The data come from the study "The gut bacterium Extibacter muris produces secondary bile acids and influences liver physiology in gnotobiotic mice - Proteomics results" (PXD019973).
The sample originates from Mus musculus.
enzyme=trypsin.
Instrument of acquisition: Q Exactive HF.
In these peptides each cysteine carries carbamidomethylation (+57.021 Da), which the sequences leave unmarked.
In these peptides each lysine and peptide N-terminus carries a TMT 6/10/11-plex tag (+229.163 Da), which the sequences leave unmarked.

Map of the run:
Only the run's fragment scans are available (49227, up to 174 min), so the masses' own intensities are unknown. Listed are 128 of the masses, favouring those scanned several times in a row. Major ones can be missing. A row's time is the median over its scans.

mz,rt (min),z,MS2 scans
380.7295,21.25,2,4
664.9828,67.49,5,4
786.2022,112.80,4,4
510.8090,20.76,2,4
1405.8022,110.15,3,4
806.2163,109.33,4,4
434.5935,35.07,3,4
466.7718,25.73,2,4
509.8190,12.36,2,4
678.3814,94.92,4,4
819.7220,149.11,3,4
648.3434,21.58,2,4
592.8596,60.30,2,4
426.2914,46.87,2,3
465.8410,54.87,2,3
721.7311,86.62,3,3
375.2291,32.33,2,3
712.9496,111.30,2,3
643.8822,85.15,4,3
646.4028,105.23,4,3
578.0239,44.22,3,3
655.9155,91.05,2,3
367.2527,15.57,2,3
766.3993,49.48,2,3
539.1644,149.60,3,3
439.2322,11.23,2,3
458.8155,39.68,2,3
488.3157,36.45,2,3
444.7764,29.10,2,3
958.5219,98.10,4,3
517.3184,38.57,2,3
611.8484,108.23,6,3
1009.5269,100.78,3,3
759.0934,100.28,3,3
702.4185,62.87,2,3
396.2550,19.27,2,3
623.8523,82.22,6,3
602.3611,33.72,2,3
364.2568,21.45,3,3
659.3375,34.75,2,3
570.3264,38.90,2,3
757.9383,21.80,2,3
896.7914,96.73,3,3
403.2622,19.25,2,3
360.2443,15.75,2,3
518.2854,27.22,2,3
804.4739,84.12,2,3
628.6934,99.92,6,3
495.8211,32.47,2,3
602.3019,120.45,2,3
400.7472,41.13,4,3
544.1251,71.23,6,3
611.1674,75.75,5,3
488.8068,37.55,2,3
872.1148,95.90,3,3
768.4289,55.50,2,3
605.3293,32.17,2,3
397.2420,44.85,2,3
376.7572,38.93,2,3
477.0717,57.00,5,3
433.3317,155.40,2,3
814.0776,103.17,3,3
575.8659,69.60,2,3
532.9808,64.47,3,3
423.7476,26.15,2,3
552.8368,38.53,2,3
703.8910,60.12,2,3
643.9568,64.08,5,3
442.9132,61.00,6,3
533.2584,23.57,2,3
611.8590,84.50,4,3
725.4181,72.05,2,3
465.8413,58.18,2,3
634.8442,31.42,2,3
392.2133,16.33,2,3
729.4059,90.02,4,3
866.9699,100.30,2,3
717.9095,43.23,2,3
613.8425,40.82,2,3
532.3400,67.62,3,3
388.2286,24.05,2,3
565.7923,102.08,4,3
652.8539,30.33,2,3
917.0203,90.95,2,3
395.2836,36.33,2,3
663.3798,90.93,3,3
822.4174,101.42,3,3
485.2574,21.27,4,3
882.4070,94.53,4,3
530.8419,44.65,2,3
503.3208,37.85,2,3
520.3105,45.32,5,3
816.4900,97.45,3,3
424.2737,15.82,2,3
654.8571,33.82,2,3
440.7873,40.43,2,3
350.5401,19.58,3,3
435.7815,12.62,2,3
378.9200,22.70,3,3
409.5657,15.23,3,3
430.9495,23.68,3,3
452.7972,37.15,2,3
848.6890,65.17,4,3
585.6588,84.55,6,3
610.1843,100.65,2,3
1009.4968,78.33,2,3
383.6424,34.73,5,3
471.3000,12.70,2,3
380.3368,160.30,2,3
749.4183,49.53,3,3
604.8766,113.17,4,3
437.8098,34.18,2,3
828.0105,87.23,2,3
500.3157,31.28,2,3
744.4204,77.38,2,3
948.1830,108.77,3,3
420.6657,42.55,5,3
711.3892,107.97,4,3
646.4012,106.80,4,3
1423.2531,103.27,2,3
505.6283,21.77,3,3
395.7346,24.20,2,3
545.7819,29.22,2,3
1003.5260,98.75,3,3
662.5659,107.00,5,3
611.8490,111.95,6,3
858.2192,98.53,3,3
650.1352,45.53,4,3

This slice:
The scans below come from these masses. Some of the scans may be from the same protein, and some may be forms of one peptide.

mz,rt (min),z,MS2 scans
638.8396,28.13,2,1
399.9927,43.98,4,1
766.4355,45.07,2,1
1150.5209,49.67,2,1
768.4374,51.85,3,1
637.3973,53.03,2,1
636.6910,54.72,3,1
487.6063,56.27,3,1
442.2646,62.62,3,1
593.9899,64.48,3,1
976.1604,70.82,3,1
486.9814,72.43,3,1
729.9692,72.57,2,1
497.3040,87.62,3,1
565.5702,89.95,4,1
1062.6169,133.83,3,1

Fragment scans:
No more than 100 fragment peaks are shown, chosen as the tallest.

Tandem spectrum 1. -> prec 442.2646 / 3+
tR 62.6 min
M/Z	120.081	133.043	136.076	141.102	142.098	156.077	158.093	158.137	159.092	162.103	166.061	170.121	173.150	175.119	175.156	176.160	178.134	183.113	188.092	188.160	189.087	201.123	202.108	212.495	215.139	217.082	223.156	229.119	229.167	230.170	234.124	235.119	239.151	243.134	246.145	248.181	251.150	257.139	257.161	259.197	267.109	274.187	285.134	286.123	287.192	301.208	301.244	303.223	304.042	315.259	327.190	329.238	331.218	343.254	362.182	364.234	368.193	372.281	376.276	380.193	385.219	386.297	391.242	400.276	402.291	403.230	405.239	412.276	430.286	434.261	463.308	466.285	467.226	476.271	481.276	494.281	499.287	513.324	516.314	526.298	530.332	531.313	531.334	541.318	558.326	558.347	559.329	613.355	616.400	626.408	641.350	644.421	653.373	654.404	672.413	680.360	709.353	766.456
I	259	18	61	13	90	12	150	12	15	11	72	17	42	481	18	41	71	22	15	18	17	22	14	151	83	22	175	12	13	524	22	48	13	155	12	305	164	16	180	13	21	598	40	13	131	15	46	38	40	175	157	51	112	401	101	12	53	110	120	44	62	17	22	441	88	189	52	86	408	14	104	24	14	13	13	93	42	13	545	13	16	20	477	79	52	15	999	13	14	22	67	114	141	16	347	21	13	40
Top candidate: LSELHLEVR
Probability: 99%
Next best: -
Source protein: Protein kinase C and casein kinase II substrate protein 3 (Pacsin3, Q99JB8)
Peak assignments: 158.093 y1-NH3, 175.119 y1, 189.087 int. SE-CO, 201.123 int. EV-CO, 215.139 int. EL-CO, 217.082 int. SE, 223.156 int. LH-CO, 229.119 int. EV, 230.170 cleaved tag, 243.134 int. EL, 251.150 int. LH, 257.161 y2-NH3, 274.187 y2, 315.259 a1, 327.190 y5 2+, 343.254 b1, 362.182 int. ELH-H2O, 364.234 int. LHL, 380.193 int. ELH, 385.219 y3-H2O, 402.291 a2, 403.230 y3, 405.239 b5 2+, 412.276 b2-H2O, 430.286 b2, 467.226 int. SELH, 499.287 y4-NH3, 516.314 y4, 526.298 b7 2+, 531.334 a3, 541.318 b3-H2O, 559.329 b3, 644.421 a4, 653.373 y5, 654.404 b4-H2O, 672.413 b4, 766.456 y6

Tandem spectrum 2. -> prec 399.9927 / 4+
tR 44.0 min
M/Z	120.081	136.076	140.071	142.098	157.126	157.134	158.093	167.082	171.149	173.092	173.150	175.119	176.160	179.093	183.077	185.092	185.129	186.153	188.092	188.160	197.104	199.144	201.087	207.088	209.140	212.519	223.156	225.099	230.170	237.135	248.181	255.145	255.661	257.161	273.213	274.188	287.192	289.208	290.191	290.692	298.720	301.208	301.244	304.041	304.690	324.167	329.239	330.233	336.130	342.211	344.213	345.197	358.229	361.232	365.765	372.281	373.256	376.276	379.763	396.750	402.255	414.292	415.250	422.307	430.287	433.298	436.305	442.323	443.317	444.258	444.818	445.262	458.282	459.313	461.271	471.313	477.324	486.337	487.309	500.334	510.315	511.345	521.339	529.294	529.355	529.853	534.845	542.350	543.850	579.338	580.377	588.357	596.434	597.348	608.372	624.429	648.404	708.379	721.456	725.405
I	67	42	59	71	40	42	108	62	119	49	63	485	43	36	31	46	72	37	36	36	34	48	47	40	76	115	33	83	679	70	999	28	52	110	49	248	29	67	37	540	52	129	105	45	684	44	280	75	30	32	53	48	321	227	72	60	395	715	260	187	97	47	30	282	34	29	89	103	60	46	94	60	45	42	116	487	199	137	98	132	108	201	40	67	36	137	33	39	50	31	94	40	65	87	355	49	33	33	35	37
Top candidate: QLHLAEAQTK
Probability: 99%
Next best: -
Source protein: Ribosome-binding protein 1 (Rrbp1, Q99PL5)
Peak assignments: 230.170 cleaved tag, 304.690 b3 2+, 330.233 a1, 358.229 b1, 361.232 b4 2+, 376.276 y1, 396.750 b5 2+, 443.317 a2, 459.313 y2-H2O, 461.271 b6 2+, 471.313 b2, 477.324 y2, 580.377 a3, 588.357 y3-NH3, 608.372 b3, 721.456 b4

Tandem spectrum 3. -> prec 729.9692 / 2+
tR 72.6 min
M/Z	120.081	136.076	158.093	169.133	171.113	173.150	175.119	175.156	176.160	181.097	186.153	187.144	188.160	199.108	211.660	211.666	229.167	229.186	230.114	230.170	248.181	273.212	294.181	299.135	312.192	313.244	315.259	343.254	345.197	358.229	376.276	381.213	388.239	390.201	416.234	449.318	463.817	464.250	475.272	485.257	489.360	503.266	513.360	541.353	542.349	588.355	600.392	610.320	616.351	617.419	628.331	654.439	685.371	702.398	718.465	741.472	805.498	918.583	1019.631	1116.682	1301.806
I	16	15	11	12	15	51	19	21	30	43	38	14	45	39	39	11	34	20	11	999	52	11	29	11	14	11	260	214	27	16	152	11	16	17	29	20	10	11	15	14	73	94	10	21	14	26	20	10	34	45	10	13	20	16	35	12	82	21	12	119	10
Top candidate: IPTISTQLK
Probability: 99%
Next best: -
Source protein: Vinculin (Vcl, Q64727)
Peak assignments: 230.170 cleaved tag, 294.181 int. PTI-H2O, 312.192 int. PTI, 315.259 a1, 343.254 b1, 376.276 y1, 489.360 y2, 513.360 a3, 541.353 b3, 600.392 y3-NH3, 617.419 y3, 628.331 int. PTISTQ, 654.439 b4, 718.465 y4, 741.472 b5, 805.498 y5, 918.583 y6, 1019.631 y7, 1116.682 y8

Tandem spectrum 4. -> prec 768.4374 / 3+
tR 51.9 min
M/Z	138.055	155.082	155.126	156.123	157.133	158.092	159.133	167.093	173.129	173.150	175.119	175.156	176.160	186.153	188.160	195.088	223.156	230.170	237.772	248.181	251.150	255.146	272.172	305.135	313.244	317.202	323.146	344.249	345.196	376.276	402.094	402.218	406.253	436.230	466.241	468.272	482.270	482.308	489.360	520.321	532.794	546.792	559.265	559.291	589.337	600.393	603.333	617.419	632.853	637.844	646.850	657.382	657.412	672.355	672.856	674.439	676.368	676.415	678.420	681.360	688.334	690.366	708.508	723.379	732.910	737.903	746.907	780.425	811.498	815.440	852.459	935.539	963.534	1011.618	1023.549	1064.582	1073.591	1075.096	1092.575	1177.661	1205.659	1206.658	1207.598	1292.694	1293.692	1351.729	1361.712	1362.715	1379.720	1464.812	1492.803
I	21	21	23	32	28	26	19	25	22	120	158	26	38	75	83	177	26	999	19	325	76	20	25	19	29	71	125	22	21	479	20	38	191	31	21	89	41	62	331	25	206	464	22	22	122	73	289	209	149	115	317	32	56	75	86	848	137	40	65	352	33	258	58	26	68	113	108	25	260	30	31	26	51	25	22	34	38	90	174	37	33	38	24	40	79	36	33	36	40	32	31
Top candidate: SKCEELSSLHGQLK
Probability: 99%
Next best: -
Source protein: Ribosome-binding protein 1 (Rrbp1, Q99PL5)
Peak assignments: 167.093 int. HG-CO, 195.088 int. HG, 223.156 int. LH-CO, 230.170 cleaved tag, 251.150 int. LH, 317.202 b1, 323.146 int. HGQ, 376.276 y1, 406.253 y5 2+, 436.230 int. LHGQ, 482.270 b4 2+, 489.360 y2, 546.792 b5 2+, 600.393 y3-NH3, 603.333 b6 2+, 617.419 y3, 637.844 b7-H2O 2+, 646.850 b7 2+, 657.412 y4-NH3, 674.439 y4, 681.360 b8-H2O 2+, 690.366 b8 2+, 737.903 b9-H2O 2+, 746.907 b9 2+, 811.498 y5, 815.440 b10 2+, 935.539 a4, 963.534 b4, 1011.618 y7, 1064.582 a5, 1092.575 b5, 1177.661 a6, 1205.659 b6, 1206.658 b6 iso1, 1292.694 b7, 1351.729 a8, 1361.712 b8-H2O, 1362.715 b8-H2O iso1, 1379.720 b8, 1464.812 a9, 1492.803 b9

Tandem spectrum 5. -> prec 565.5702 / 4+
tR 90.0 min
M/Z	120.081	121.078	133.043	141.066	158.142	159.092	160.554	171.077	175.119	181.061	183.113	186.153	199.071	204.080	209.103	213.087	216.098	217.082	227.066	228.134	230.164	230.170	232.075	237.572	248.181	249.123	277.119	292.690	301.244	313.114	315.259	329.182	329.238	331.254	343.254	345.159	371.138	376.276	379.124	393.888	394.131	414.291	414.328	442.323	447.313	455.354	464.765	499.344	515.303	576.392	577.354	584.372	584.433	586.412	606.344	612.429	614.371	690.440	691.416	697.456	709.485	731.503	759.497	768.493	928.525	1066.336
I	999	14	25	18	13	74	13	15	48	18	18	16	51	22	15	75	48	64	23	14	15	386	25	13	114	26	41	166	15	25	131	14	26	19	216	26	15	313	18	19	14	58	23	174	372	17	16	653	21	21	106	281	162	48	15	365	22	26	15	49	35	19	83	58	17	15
Top candidate: LVGLFEDTNLCAIHAK
Probability: 99%
Next best: -
Source protein: Histone H3.3 (H3-3a, P84244) (or a close relative)
Peak assignments: 120.081 F immonium, 133.043 C(cam) immonium, 199.071 int. DT-H2O, 204.080 int. CA-CO, 209.103 int. HA, 216.098 int. TN, 217.082 int. DT, 228.134 int. NL, 230.170 cleaved tag, 232.075 int. CA, 249.123 int. FE-CO, 277.119 int. FE, 292.690 y3 2+, 315.259 a1, 329.182 int. TNL, 343.254 b1, 345.159 int. LCA, 376.276 y1, 414.328 a2, 442.323 b2, 447.313 y2, 464.765 y6 2+, 499.344 b3, 584.372 y3, 584.433 a4, 612.429 b4, 697.456 y4, 731.503 a5, 759.497 b5, 768.493 y5, 928.525 y6

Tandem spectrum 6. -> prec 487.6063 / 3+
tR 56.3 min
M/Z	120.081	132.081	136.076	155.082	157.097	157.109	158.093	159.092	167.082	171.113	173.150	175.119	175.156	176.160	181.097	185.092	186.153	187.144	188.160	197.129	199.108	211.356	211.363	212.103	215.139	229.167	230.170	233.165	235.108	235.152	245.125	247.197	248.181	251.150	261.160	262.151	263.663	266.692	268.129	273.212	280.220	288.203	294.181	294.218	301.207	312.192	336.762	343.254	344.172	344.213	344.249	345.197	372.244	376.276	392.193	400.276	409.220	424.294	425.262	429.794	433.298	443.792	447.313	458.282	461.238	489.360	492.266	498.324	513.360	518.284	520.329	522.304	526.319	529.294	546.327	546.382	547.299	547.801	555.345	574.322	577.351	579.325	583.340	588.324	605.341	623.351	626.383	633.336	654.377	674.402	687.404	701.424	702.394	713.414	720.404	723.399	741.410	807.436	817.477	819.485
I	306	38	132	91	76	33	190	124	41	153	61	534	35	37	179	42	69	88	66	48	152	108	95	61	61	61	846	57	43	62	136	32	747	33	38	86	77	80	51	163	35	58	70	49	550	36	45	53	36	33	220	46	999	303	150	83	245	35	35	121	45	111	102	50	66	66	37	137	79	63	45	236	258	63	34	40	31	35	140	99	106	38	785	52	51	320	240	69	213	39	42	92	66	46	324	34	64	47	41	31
Top candidate: AAPGGASPTIFSR
Probability: 99%
Next best: -
Source protein: Adenosine 5'-monophosphoramidase HINT2 (Hint2, Q9D0S9)
Peak assignments: 120.081 F immonium, 155.082 int. PG, 157.097 int. SP-CO, 157.109 y1-H2O, 158.093 y1-NH3, 167.082 int. SP-H2O, 171.113 int. PT-CO, 175.119 y1, 181.097 int. PT-H2O, 185.092 int. SP, 187.144 int. TI-CO, 197.129 int. TI-H2O, 199.108 int. PT, 212.103 int. PGG, 215.139 int. TI, 230.170 cleaved tag, 233.165 int. IF-CO, 235.108 int. FS, 245.125 y2-NH3, 261.160 int. IF, 262.151 y2, 273.212 a1, 294.181 int. PTI-H2O, 301.207 b1, 312.192 int. PTI, 344.249 a2, 372.244 b2, 392.193 y3-NH3, 409.220 y3, 498.324 a4, 522.304 y4, 526.319 b4, 555.345 a5, 583.340 b5, 605.341 y5-H2O, 623.351 y5, 626.383 a6, 654.377 b6, 702.394 y6-H2O, 713.414 a7, 720.404 y6, 723.399 b7-H2O, 741.410 b7, 807.436 y7

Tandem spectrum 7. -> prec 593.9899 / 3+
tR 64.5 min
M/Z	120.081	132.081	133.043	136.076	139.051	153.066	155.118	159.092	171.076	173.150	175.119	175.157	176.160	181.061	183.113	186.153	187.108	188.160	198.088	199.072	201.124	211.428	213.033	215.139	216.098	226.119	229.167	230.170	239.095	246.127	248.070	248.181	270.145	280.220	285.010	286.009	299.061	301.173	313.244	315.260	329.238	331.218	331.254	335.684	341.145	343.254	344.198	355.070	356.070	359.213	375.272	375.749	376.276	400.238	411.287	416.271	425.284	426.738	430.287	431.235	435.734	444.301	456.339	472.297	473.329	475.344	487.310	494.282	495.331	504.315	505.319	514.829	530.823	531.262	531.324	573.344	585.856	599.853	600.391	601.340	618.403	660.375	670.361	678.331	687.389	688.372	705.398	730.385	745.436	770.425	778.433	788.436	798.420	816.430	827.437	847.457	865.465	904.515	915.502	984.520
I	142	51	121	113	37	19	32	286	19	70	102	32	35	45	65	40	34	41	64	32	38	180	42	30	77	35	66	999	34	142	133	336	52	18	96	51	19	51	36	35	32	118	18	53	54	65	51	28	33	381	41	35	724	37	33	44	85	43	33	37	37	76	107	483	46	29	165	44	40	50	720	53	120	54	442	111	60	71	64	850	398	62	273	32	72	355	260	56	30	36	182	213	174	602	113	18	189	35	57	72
Top candidate: ELESQVSCLEK
Probability: 99%
Next best: -
Source protein: Ribosome-binding protein 1 (Rrbp1, Q99PL5)
Peak assignments: 133.043 C(cam) immonium, 187.108 int. VS, 198.088 int. SQ-H2O, 216.098 int. SQ, 230.170 cleaved tag, 248.070 int. SC, 331.218 a1, 359.213 b1, 376.276 y1, 444.301 a2, 472.297 b2, 487.310 y2-H2O, 505.319 y2, 573.344 a3, 600.391 y3-H2O, 601.340 b3, 618.403 y3, 660.375 a4, 670.361 b4-H2O, 688.372 b4, 778.433 y4, 788.436 a5, 798.420 b5-H2O, 816.430 b5, 847.457 y5-H2O, 865.465 y5, 915.502 b6, 984.520 b7-H2O

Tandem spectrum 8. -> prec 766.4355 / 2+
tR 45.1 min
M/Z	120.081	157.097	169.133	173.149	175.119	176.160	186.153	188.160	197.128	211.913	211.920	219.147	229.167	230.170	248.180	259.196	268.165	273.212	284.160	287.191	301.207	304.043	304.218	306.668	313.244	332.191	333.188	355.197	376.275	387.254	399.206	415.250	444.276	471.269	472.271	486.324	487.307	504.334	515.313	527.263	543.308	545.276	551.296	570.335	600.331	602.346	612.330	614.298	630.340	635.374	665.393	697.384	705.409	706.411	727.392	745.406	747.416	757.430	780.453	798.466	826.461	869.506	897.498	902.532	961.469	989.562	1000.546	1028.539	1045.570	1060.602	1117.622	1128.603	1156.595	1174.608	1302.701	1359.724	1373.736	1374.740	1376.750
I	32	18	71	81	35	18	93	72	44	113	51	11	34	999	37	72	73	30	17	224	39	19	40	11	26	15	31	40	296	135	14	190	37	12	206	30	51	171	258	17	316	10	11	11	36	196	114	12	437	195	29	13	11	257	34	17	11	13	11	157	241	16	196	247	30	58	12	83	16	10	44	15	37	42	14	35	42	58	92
Top candidate: GQGASPVAMQK
Probability: 99%
Next best: -
Source protein: Vinculin (Vcl, Q64727)
Peak assignments: 169.133 int. PV-CO, 197.128 int. PV, 230.170 cleaved tag, 259.196 a1, 268.165 int. PVA, 284.160 int. SPV, 287.191 b1, 355.197 int. ASPV, 376.275 y1, 387.254 a2, 399.206 int. PVAM, 415.250 b2, 444.276 a3, 472.271 b3, 486.324 y2-H2O, 487.307 y2-NH3, 504.334 y2, 515.313 a4, 527.263 int. PVAMQ, 543.308 b4, 602.346 a5, 612.330 b5-H2O, 630.340 b5, 635.374 y3, 706.411 y4, 727.392 b6, 757.430 p-H2O 2+, 798.466 a7, 826.461 b7, 869.506 a8, 897.498 b8, 902.532 y6, 989.562 y7, 1000.546 a9, 1028.539 b9, 1060.602 y8, 1117.622 y9, 1128.603 a10, 1156.595 b10

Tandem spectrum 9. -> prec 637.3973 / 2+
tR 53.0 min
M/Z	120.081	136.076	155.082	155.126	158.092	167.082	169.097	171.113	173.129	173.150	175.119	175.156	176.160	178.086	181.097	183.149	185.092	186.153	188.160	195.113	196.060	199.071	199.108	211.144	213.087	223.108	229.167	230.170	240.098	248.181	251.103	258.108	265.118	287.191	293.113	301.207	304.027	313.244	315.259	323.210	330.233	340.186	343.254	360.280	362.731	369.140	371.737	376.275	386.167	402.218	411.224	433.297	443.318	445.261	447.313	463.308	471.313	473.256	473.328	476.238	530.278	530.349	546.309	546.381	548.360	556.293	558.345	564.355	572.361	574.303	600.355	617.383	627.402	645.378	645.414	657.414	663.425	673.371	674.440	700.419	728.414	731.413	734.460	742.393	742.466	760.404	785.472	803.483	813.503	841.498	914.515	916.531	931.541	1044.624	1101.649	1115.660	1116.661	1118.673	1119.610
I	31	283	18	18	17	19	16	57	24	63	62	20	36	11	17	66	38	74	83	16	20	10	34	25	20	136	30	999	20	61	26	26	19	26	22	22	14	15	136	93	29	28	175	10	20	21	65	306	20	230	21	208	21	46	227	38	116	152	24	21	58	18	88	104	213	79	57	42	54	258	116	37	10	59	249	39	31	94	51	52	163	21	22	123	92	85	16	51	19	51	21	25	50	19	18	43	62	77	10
Top candidate: LQEQLGK
Probability: 99%
Next best: -
Source protein: Ribosome-binding protein 1 (Rrbp1, Q99PL5)
Peak assignments: 230.170 cleaved tag, 315.259 a1, 343.254 b1, 376.275 y1, 386.167 int. QEQ, 433.297 y2, 443.318 a2, 471.313 b2, 546.381 y3, 572.361 a3, 600.355 b3, 657.414 y4-NH3, 674.440 y4, 700.419 a4, 728.414 b4, 785.472 y5-H2O, 803.483 y5, 813.503 a5, 841.498 b5, 914.515 y6-NH3, 931.541 y6

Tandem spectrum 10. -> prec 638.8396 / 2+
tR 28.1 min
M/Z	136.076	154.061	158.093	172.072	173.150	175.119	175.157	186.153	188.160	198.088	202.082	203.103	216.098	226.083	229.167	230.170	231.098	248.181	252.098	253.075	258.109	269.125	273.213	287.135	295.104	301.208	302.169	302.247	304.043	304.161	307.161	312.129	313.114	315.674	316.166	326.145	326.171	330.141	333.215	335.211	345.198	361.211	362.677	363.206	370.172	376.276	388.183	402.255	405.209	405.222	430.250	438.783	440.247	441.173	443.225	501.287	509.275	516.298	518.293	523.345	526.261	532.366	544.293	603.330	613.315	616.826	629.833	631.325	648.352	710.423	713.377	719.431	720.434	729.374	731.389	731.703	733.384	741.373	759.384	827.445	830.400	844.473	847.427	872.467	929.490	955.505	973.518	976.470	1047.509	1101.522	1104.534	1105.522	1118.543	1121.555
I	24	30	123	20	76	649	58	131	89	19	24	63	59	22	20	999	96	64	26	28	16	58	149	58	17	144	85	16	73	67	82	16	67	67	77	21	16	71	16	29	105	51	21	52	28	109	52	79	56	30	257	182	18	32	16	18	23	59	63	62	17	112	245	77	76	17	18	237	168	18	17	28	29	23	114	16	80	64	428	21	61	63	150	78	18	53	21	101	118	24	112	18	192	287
Top candidate: AENSQLTER
Probability: 99%
Next best: -
Source protein: Ribosome-binding protein 1 (Rrbp1, Q99PL5)
Peak assignments: 158.093 y1-NH3, 175.119 y1, 198.088 int. SQ-H2O, 202.082 int. NS, 203.103 int. TE-CO, 216.098 int. SQ, 230.170 cleaved tag, 231.098 int. TE, 273.213 a1, 287.135 y2-NH3, 301.208 b1, 304.161 y2, 312.129 int. NSQ-H2O, 330.141 int. NSQ, 388.183 y3-NH3, 402.255 a2, 405.209 y3, 430.250 b2, 443.225 int. NSQL, 516.298 a3, 518.293 y4, 544.293 b3, 603.330 a4, 613.315 b4-H2O, 629.833 p-H2O 2+, 631.325 b4, 731.389 a5, 733.384 y6, 741.373 b5-H2O, 759.384 b5, 830.400 y7-NH3, 844.473 a6, 847.427 y7, 872.467 b6, 955.505 b7-H2O, 973.518 b7, 976.470 y8

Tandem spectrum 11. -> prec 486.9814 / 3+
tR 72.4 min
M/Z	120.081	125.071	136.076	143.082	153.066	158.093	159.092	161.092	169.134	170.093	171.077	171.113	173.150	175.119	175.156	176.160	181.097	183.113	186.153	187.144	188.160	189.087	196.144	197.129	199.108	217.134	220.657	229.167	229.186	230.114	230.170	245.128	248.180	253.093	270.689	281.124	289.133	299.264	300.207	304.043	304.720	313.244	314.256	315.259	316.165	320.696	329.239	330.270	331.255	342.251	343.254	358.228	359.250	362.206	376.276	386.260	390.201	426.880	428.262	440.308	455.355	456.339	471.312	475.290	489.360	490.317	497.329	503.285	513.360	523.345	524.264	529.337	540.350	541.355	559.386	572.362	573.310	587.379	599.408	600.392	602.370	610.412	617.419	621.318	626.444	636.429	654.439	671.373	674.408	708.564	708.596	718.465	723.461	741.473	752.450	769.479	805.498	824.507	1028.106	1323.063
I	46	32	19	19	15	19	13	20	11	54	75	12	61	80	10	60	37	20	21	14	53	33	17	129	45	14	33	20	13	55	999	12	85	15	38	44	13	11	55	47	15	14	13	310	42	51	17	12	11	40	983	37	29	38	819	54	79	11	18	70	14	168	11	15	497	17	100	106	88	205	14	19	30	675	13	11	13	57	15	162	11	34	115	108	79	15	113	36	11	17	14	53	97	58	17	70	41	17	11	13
Same neutral mass as scan 3, at another charge and at about the same time. The peaks in common include scan 3's b3, b4, b5, y1, y2, y3, y4 and y5.
Top candidate: IPTISTQLK
Probability: 99%
Next best: -
Source protein: Vinculin (Vcl, Q64727)
Peak assignments: 161.092 int. ST-CO, 171.077 int. ST-H2O, 171.113 int. PT-CO, 181.097 int. PT-H2O, 189.087 int. ST, 199.108 int. PT, 230.114 int. TQ, 230.170 cleaved tag, 315.259 a1, 343.254 b1, 359.250 y1-NH3, 376.276 y1, 440.308 b2, 489.360 y2, 513.360 a3, 523.345 b3-H2O, 541.355 b3, 599.408 y3-H2O, 600.392 y3-NH3, 617.419 y3, 626.444 a4, 636.429 b4-H2O, 654.439 b4, 718.465 y4, 723.461 b5-H2O, 741.473 b5, 805.498 y5, 824.507 b6-H2O

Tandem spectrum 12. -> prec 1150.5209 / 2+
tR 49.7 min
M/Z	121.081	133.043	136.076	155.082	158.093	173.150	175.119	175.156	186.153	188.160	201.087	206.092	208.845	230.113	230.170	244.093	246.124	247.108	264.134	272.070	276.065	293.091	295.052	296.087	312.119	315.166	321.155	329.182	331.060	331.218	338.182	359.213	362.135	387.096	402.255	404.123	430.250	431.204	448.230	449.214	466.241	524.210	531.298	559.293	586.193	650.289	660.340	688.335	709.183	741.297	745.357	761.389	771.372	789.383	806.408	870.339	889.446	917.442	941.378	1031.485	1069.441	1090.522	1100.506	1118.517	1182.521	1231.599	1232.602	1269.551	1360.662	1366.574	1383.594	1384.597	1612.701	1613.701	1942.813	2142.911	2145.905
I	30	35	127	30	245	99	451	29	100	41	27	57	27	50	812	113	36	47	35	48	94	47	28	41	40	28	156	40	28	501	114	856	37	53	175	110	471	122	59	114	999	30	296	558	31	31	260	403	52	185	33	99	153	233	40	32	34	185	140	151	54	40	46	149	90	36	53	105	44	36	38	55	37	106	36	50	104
Top candidate: EAEETQNSLQAECDQYR
Probability: 99%
Next best: -
Source protein: Ribosome-binding protein 1 (Rrbp1, Q99PL5)
Peak assignments: 133.043 C(cam) immonium, 136.076 Y immonium, 158.093 y1-NH3, 175.119 y1, 201.087 int. AE, 230.113 int. TQ, 230.170 cleaved tag, 244.093 int. DQ, 276.065 int. CD, 315.166 int. NSL, 321.155 y2-NH3, 329.182 int. SLQ, 331.218 a1, 338.182 y2, 359.213 b1, 402.255 a2, 404.123 int. CDQ, 430.250 b2, 448.230 y3-H2O, 449.214 y3-NH3, 466.241 y3, 531.298 a3, 559.293 b3, 660.340 a4, 688.335 b4, 741.297 y5, 761.389 a5, 771.372 b5-H2O, 789.383 b5, 870.339 y6, 889.446 a6, 917.442 b6, 941.378 y7, 1031.485 b7, 1069.441 y8, 1090.522 a8, 1100.506 b8-H2O, 1118.517 b8, 1182.521 y9, 1231.599 b9, 1232.602 b9 iso1, 1269.551 y10, 1366.574 y11-NH3, 1383.594 y11, 1384.597 y11 iso1, 1612.701 y13

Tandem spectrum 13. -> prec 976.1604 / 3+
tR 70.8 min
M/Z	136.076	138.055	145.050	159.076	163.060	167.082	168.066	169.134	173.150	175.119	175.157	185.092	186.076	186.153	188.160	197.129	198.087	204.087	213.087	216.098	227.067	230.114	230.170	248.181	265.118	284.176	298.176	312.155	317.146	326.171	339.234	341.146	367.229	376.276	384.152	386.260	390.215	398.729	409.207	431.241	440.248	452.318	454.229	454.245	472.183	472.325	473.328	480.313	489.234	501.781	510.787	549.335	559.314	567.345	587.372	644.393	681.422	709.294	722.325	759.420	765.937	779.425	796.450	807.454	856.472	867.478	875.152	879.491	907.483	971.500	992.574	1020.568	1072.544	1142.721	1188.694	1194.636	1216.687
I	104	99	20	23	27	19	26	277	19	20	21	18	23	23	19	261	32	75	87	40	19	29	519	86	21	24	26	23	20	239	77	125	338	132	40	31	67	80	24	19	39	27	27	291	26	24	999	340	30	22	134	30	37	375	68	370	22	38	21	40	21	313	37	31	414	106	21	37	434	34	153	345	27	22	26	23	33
Top candidate: HISPDQLPVEYGGTMTDPDGNPK
Probability: 99%
Next best: -
Source protein: SEC14-like protein 2 (Sec14l2, Q99J08)
Peak assignments: 136.076 Y immonium, 159.076 int. GT, 167.082 int. SP-H2O, 169.134 int. PV-CO, 185.092 int. SP, 197.129 int. PV, 198.087 int. GGT-H2O, 213.087 int. PD, 216.098 int. GGT, 230.170 cleaved tag, 284.176 b3 2+, 298.176 int. ISP, 326.171 int. PVE, 339.234 a1, 341.146 int. PDQ, 367.229 b1, 376.276 y1, 384.152 int. PDGN, 390.215 b5 2+, 452.318 a2, 454.229 int. PDQL, 454.245 b6 2+, 473.328 y2, 480.313 b2, 489.234 int. PVEY, 501.781 b7-H2O 2+, 510.787 b7 2+, 549.335 b3-H2O, 559.314 b8 2+, 567.345 b3, 587.372 y3, 644.393 y4, 759.420 y5, 779.425 b5, 856.472 y6, 879.491 a6, 907.483 b6, 971.500 y7, 992.574 a7, 1020.568 b7, 1072.544 y8, 1188.694 a9, 1216.687 b9

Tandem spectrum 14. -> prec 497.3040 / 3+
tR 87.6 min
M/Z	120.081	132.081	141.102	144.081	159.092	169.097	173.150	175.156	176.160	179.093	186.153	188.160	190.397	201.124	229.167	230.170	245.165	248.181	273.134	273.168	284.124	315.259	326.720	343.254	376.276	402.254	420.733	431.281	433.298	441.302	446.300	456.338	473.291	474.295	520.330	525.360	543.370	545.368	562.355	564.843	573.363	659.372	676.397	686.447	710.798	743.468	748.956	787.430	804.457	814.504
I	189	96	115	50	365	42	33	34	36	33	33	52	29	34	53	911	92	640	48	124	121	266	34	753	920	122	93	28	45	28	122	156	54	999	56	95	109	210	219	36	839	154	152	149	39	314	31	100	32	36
Top candidate: IMVLGANWK
Probability: 99%
Next best: -
Source protein: SEC14-like protein 2 (Sec14l2, Q99J08)
Peak assignments: 159.092 W immonium, 230.170 cleaved tag, 273.168 y2-NH3 2+, 315.259 a1, 343.254 b1, 376.276 y1, 446.300 a2, 474.295 b2, 545.368 a3, 562.355 y2, 573.363 b3, 659.372 y3-NH3, 676.397 y3, 686.447 b4, 743.468 b5, 787.430 y5-NH3, 804.457 y5, 814.504 b6

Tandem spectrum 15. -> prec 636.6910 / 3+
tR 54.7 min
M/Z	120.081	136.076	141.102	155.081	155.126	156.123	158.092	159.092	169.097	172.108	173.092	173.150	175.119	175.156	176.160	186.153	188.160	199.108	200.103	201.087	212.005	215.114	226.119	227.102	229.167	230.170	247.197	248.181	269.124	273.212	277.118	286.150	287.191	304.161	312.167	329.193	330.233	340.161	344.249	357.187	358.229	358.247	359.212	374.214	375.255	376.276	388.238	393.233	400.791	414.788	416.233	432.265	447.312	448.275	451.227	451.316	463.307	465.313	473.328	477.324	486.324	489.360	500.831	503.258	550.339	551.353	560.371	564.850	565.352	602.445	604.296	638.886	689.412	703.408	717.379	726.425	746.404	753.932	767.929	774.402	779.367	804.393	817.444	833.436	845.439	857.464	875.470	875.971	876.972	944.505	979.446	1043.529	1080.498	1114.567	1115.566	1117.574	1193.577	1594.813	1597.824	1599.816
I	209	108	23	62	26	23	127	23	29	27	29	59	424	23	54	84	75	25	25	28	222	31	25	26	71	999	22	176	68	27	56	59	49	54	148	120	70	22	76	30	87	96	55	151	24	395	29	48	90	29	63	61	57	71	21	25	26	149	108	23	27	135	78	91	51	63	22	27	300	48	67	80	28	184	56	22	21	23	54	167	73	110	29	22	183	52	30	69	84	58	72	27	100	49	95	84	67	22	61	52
Top candidate: QKLTAEFEEAQR
Probability: 99%
Next best: -
Source protein: Ribosome-binding protein 1 (Rrbp1, Q99PL5)
Peak assignments: 120.081 F immonium, 158.092 y1-NH3, 175.119 y1, 230.170 cleaved tag, 286.150 y2-NH3, 330.233 a1, 357.187 y3-NH3, 358.229 b1, 358.247 b2 2+, 374.214 y3, 414.788 b3 2+, 465.313 b4 2+, 500.831 b5 2+, 503.258 y4, 565.352 b6 2+, 638.886 b7 2+, 703.408 b8 2+, 767.929 b9 2+, 779.367 y6, 979.446 y8, 1080.498 y9, 1193.577 y10
Probably mixed in: GEMGLGAVPGR, 2+, precursor 636.85. Ions: 329.193 y3, 416.233 b2, 604.296 b4, 717.379 b5, 726.425 y8, 774.402 b6, 845.439 b7, 857.464 y9, 944.505 b8

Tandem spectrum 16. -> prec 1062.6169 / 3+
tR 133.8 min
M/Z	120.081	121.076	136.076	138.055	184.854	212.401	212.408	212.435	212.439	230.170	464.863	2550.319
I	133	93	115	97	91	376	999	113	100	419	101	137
Top candidate: unidentified

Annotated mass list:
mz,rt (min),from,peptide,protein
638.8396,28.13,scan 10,AENSQLTER,Rrbp1
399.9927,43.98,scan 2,QLHLAEAQTK,Rrbp1
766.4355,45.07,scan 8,GQGASPVAMQK,Vcl
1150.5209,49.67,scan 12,EAEETQNSLQAECDQYR,Rrbp1
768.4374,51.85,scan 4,SKCEELSSLHGQLK,Rrbp1
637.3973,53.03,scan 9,LQEQLGK,Rrbp1
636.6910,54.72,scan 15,QKLTAEFEEAQR,Rrbp1
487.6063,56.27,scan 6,AAPGGASPTIFSR,Hint2
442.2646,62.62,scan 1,LSELHLEVR,Pacsin3
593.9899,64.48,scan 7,ELESQVSCLEK,Rrbp1
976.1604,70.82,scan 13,HISPDQLPVEYGGTMTDPDGNPK,Sec14l2
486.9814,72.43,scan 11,IPTISTQLK,Vcl
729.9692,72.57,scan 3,IPTISTQLK,Vcl
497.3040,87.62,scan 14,IMVLGANWK,Sec14l2
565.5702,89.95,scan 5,LVGLFEDTNLCAIHAK,H3-3a (or a close relative)
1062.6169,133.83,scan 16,not assigned,-

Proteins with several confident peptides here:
- Scans 2, 4, 7, 9, 10, 12 and 15: 7 peptides of Ribosome-binding protein 1 (Rrbp1, Q99PL5). These scans cover residues 1134-1147, 1151-1159, 1191-1201, 1255-1264, 1315-1331, 1504-1515 and 1586-1592 of its 1605 residues.
- Scans 3, 8 and 11: 2 peptides of Vinculin (Vcl, Q64727). These scans cover residues 342-352 and 988-996 of its 1066 residues.
- Scans 13 and 14: 2 peptides of SEC14-like protein 2 (Sec14l2, Q99J08). These scans cover residues 217-225 and 231-253 of its 403 residues.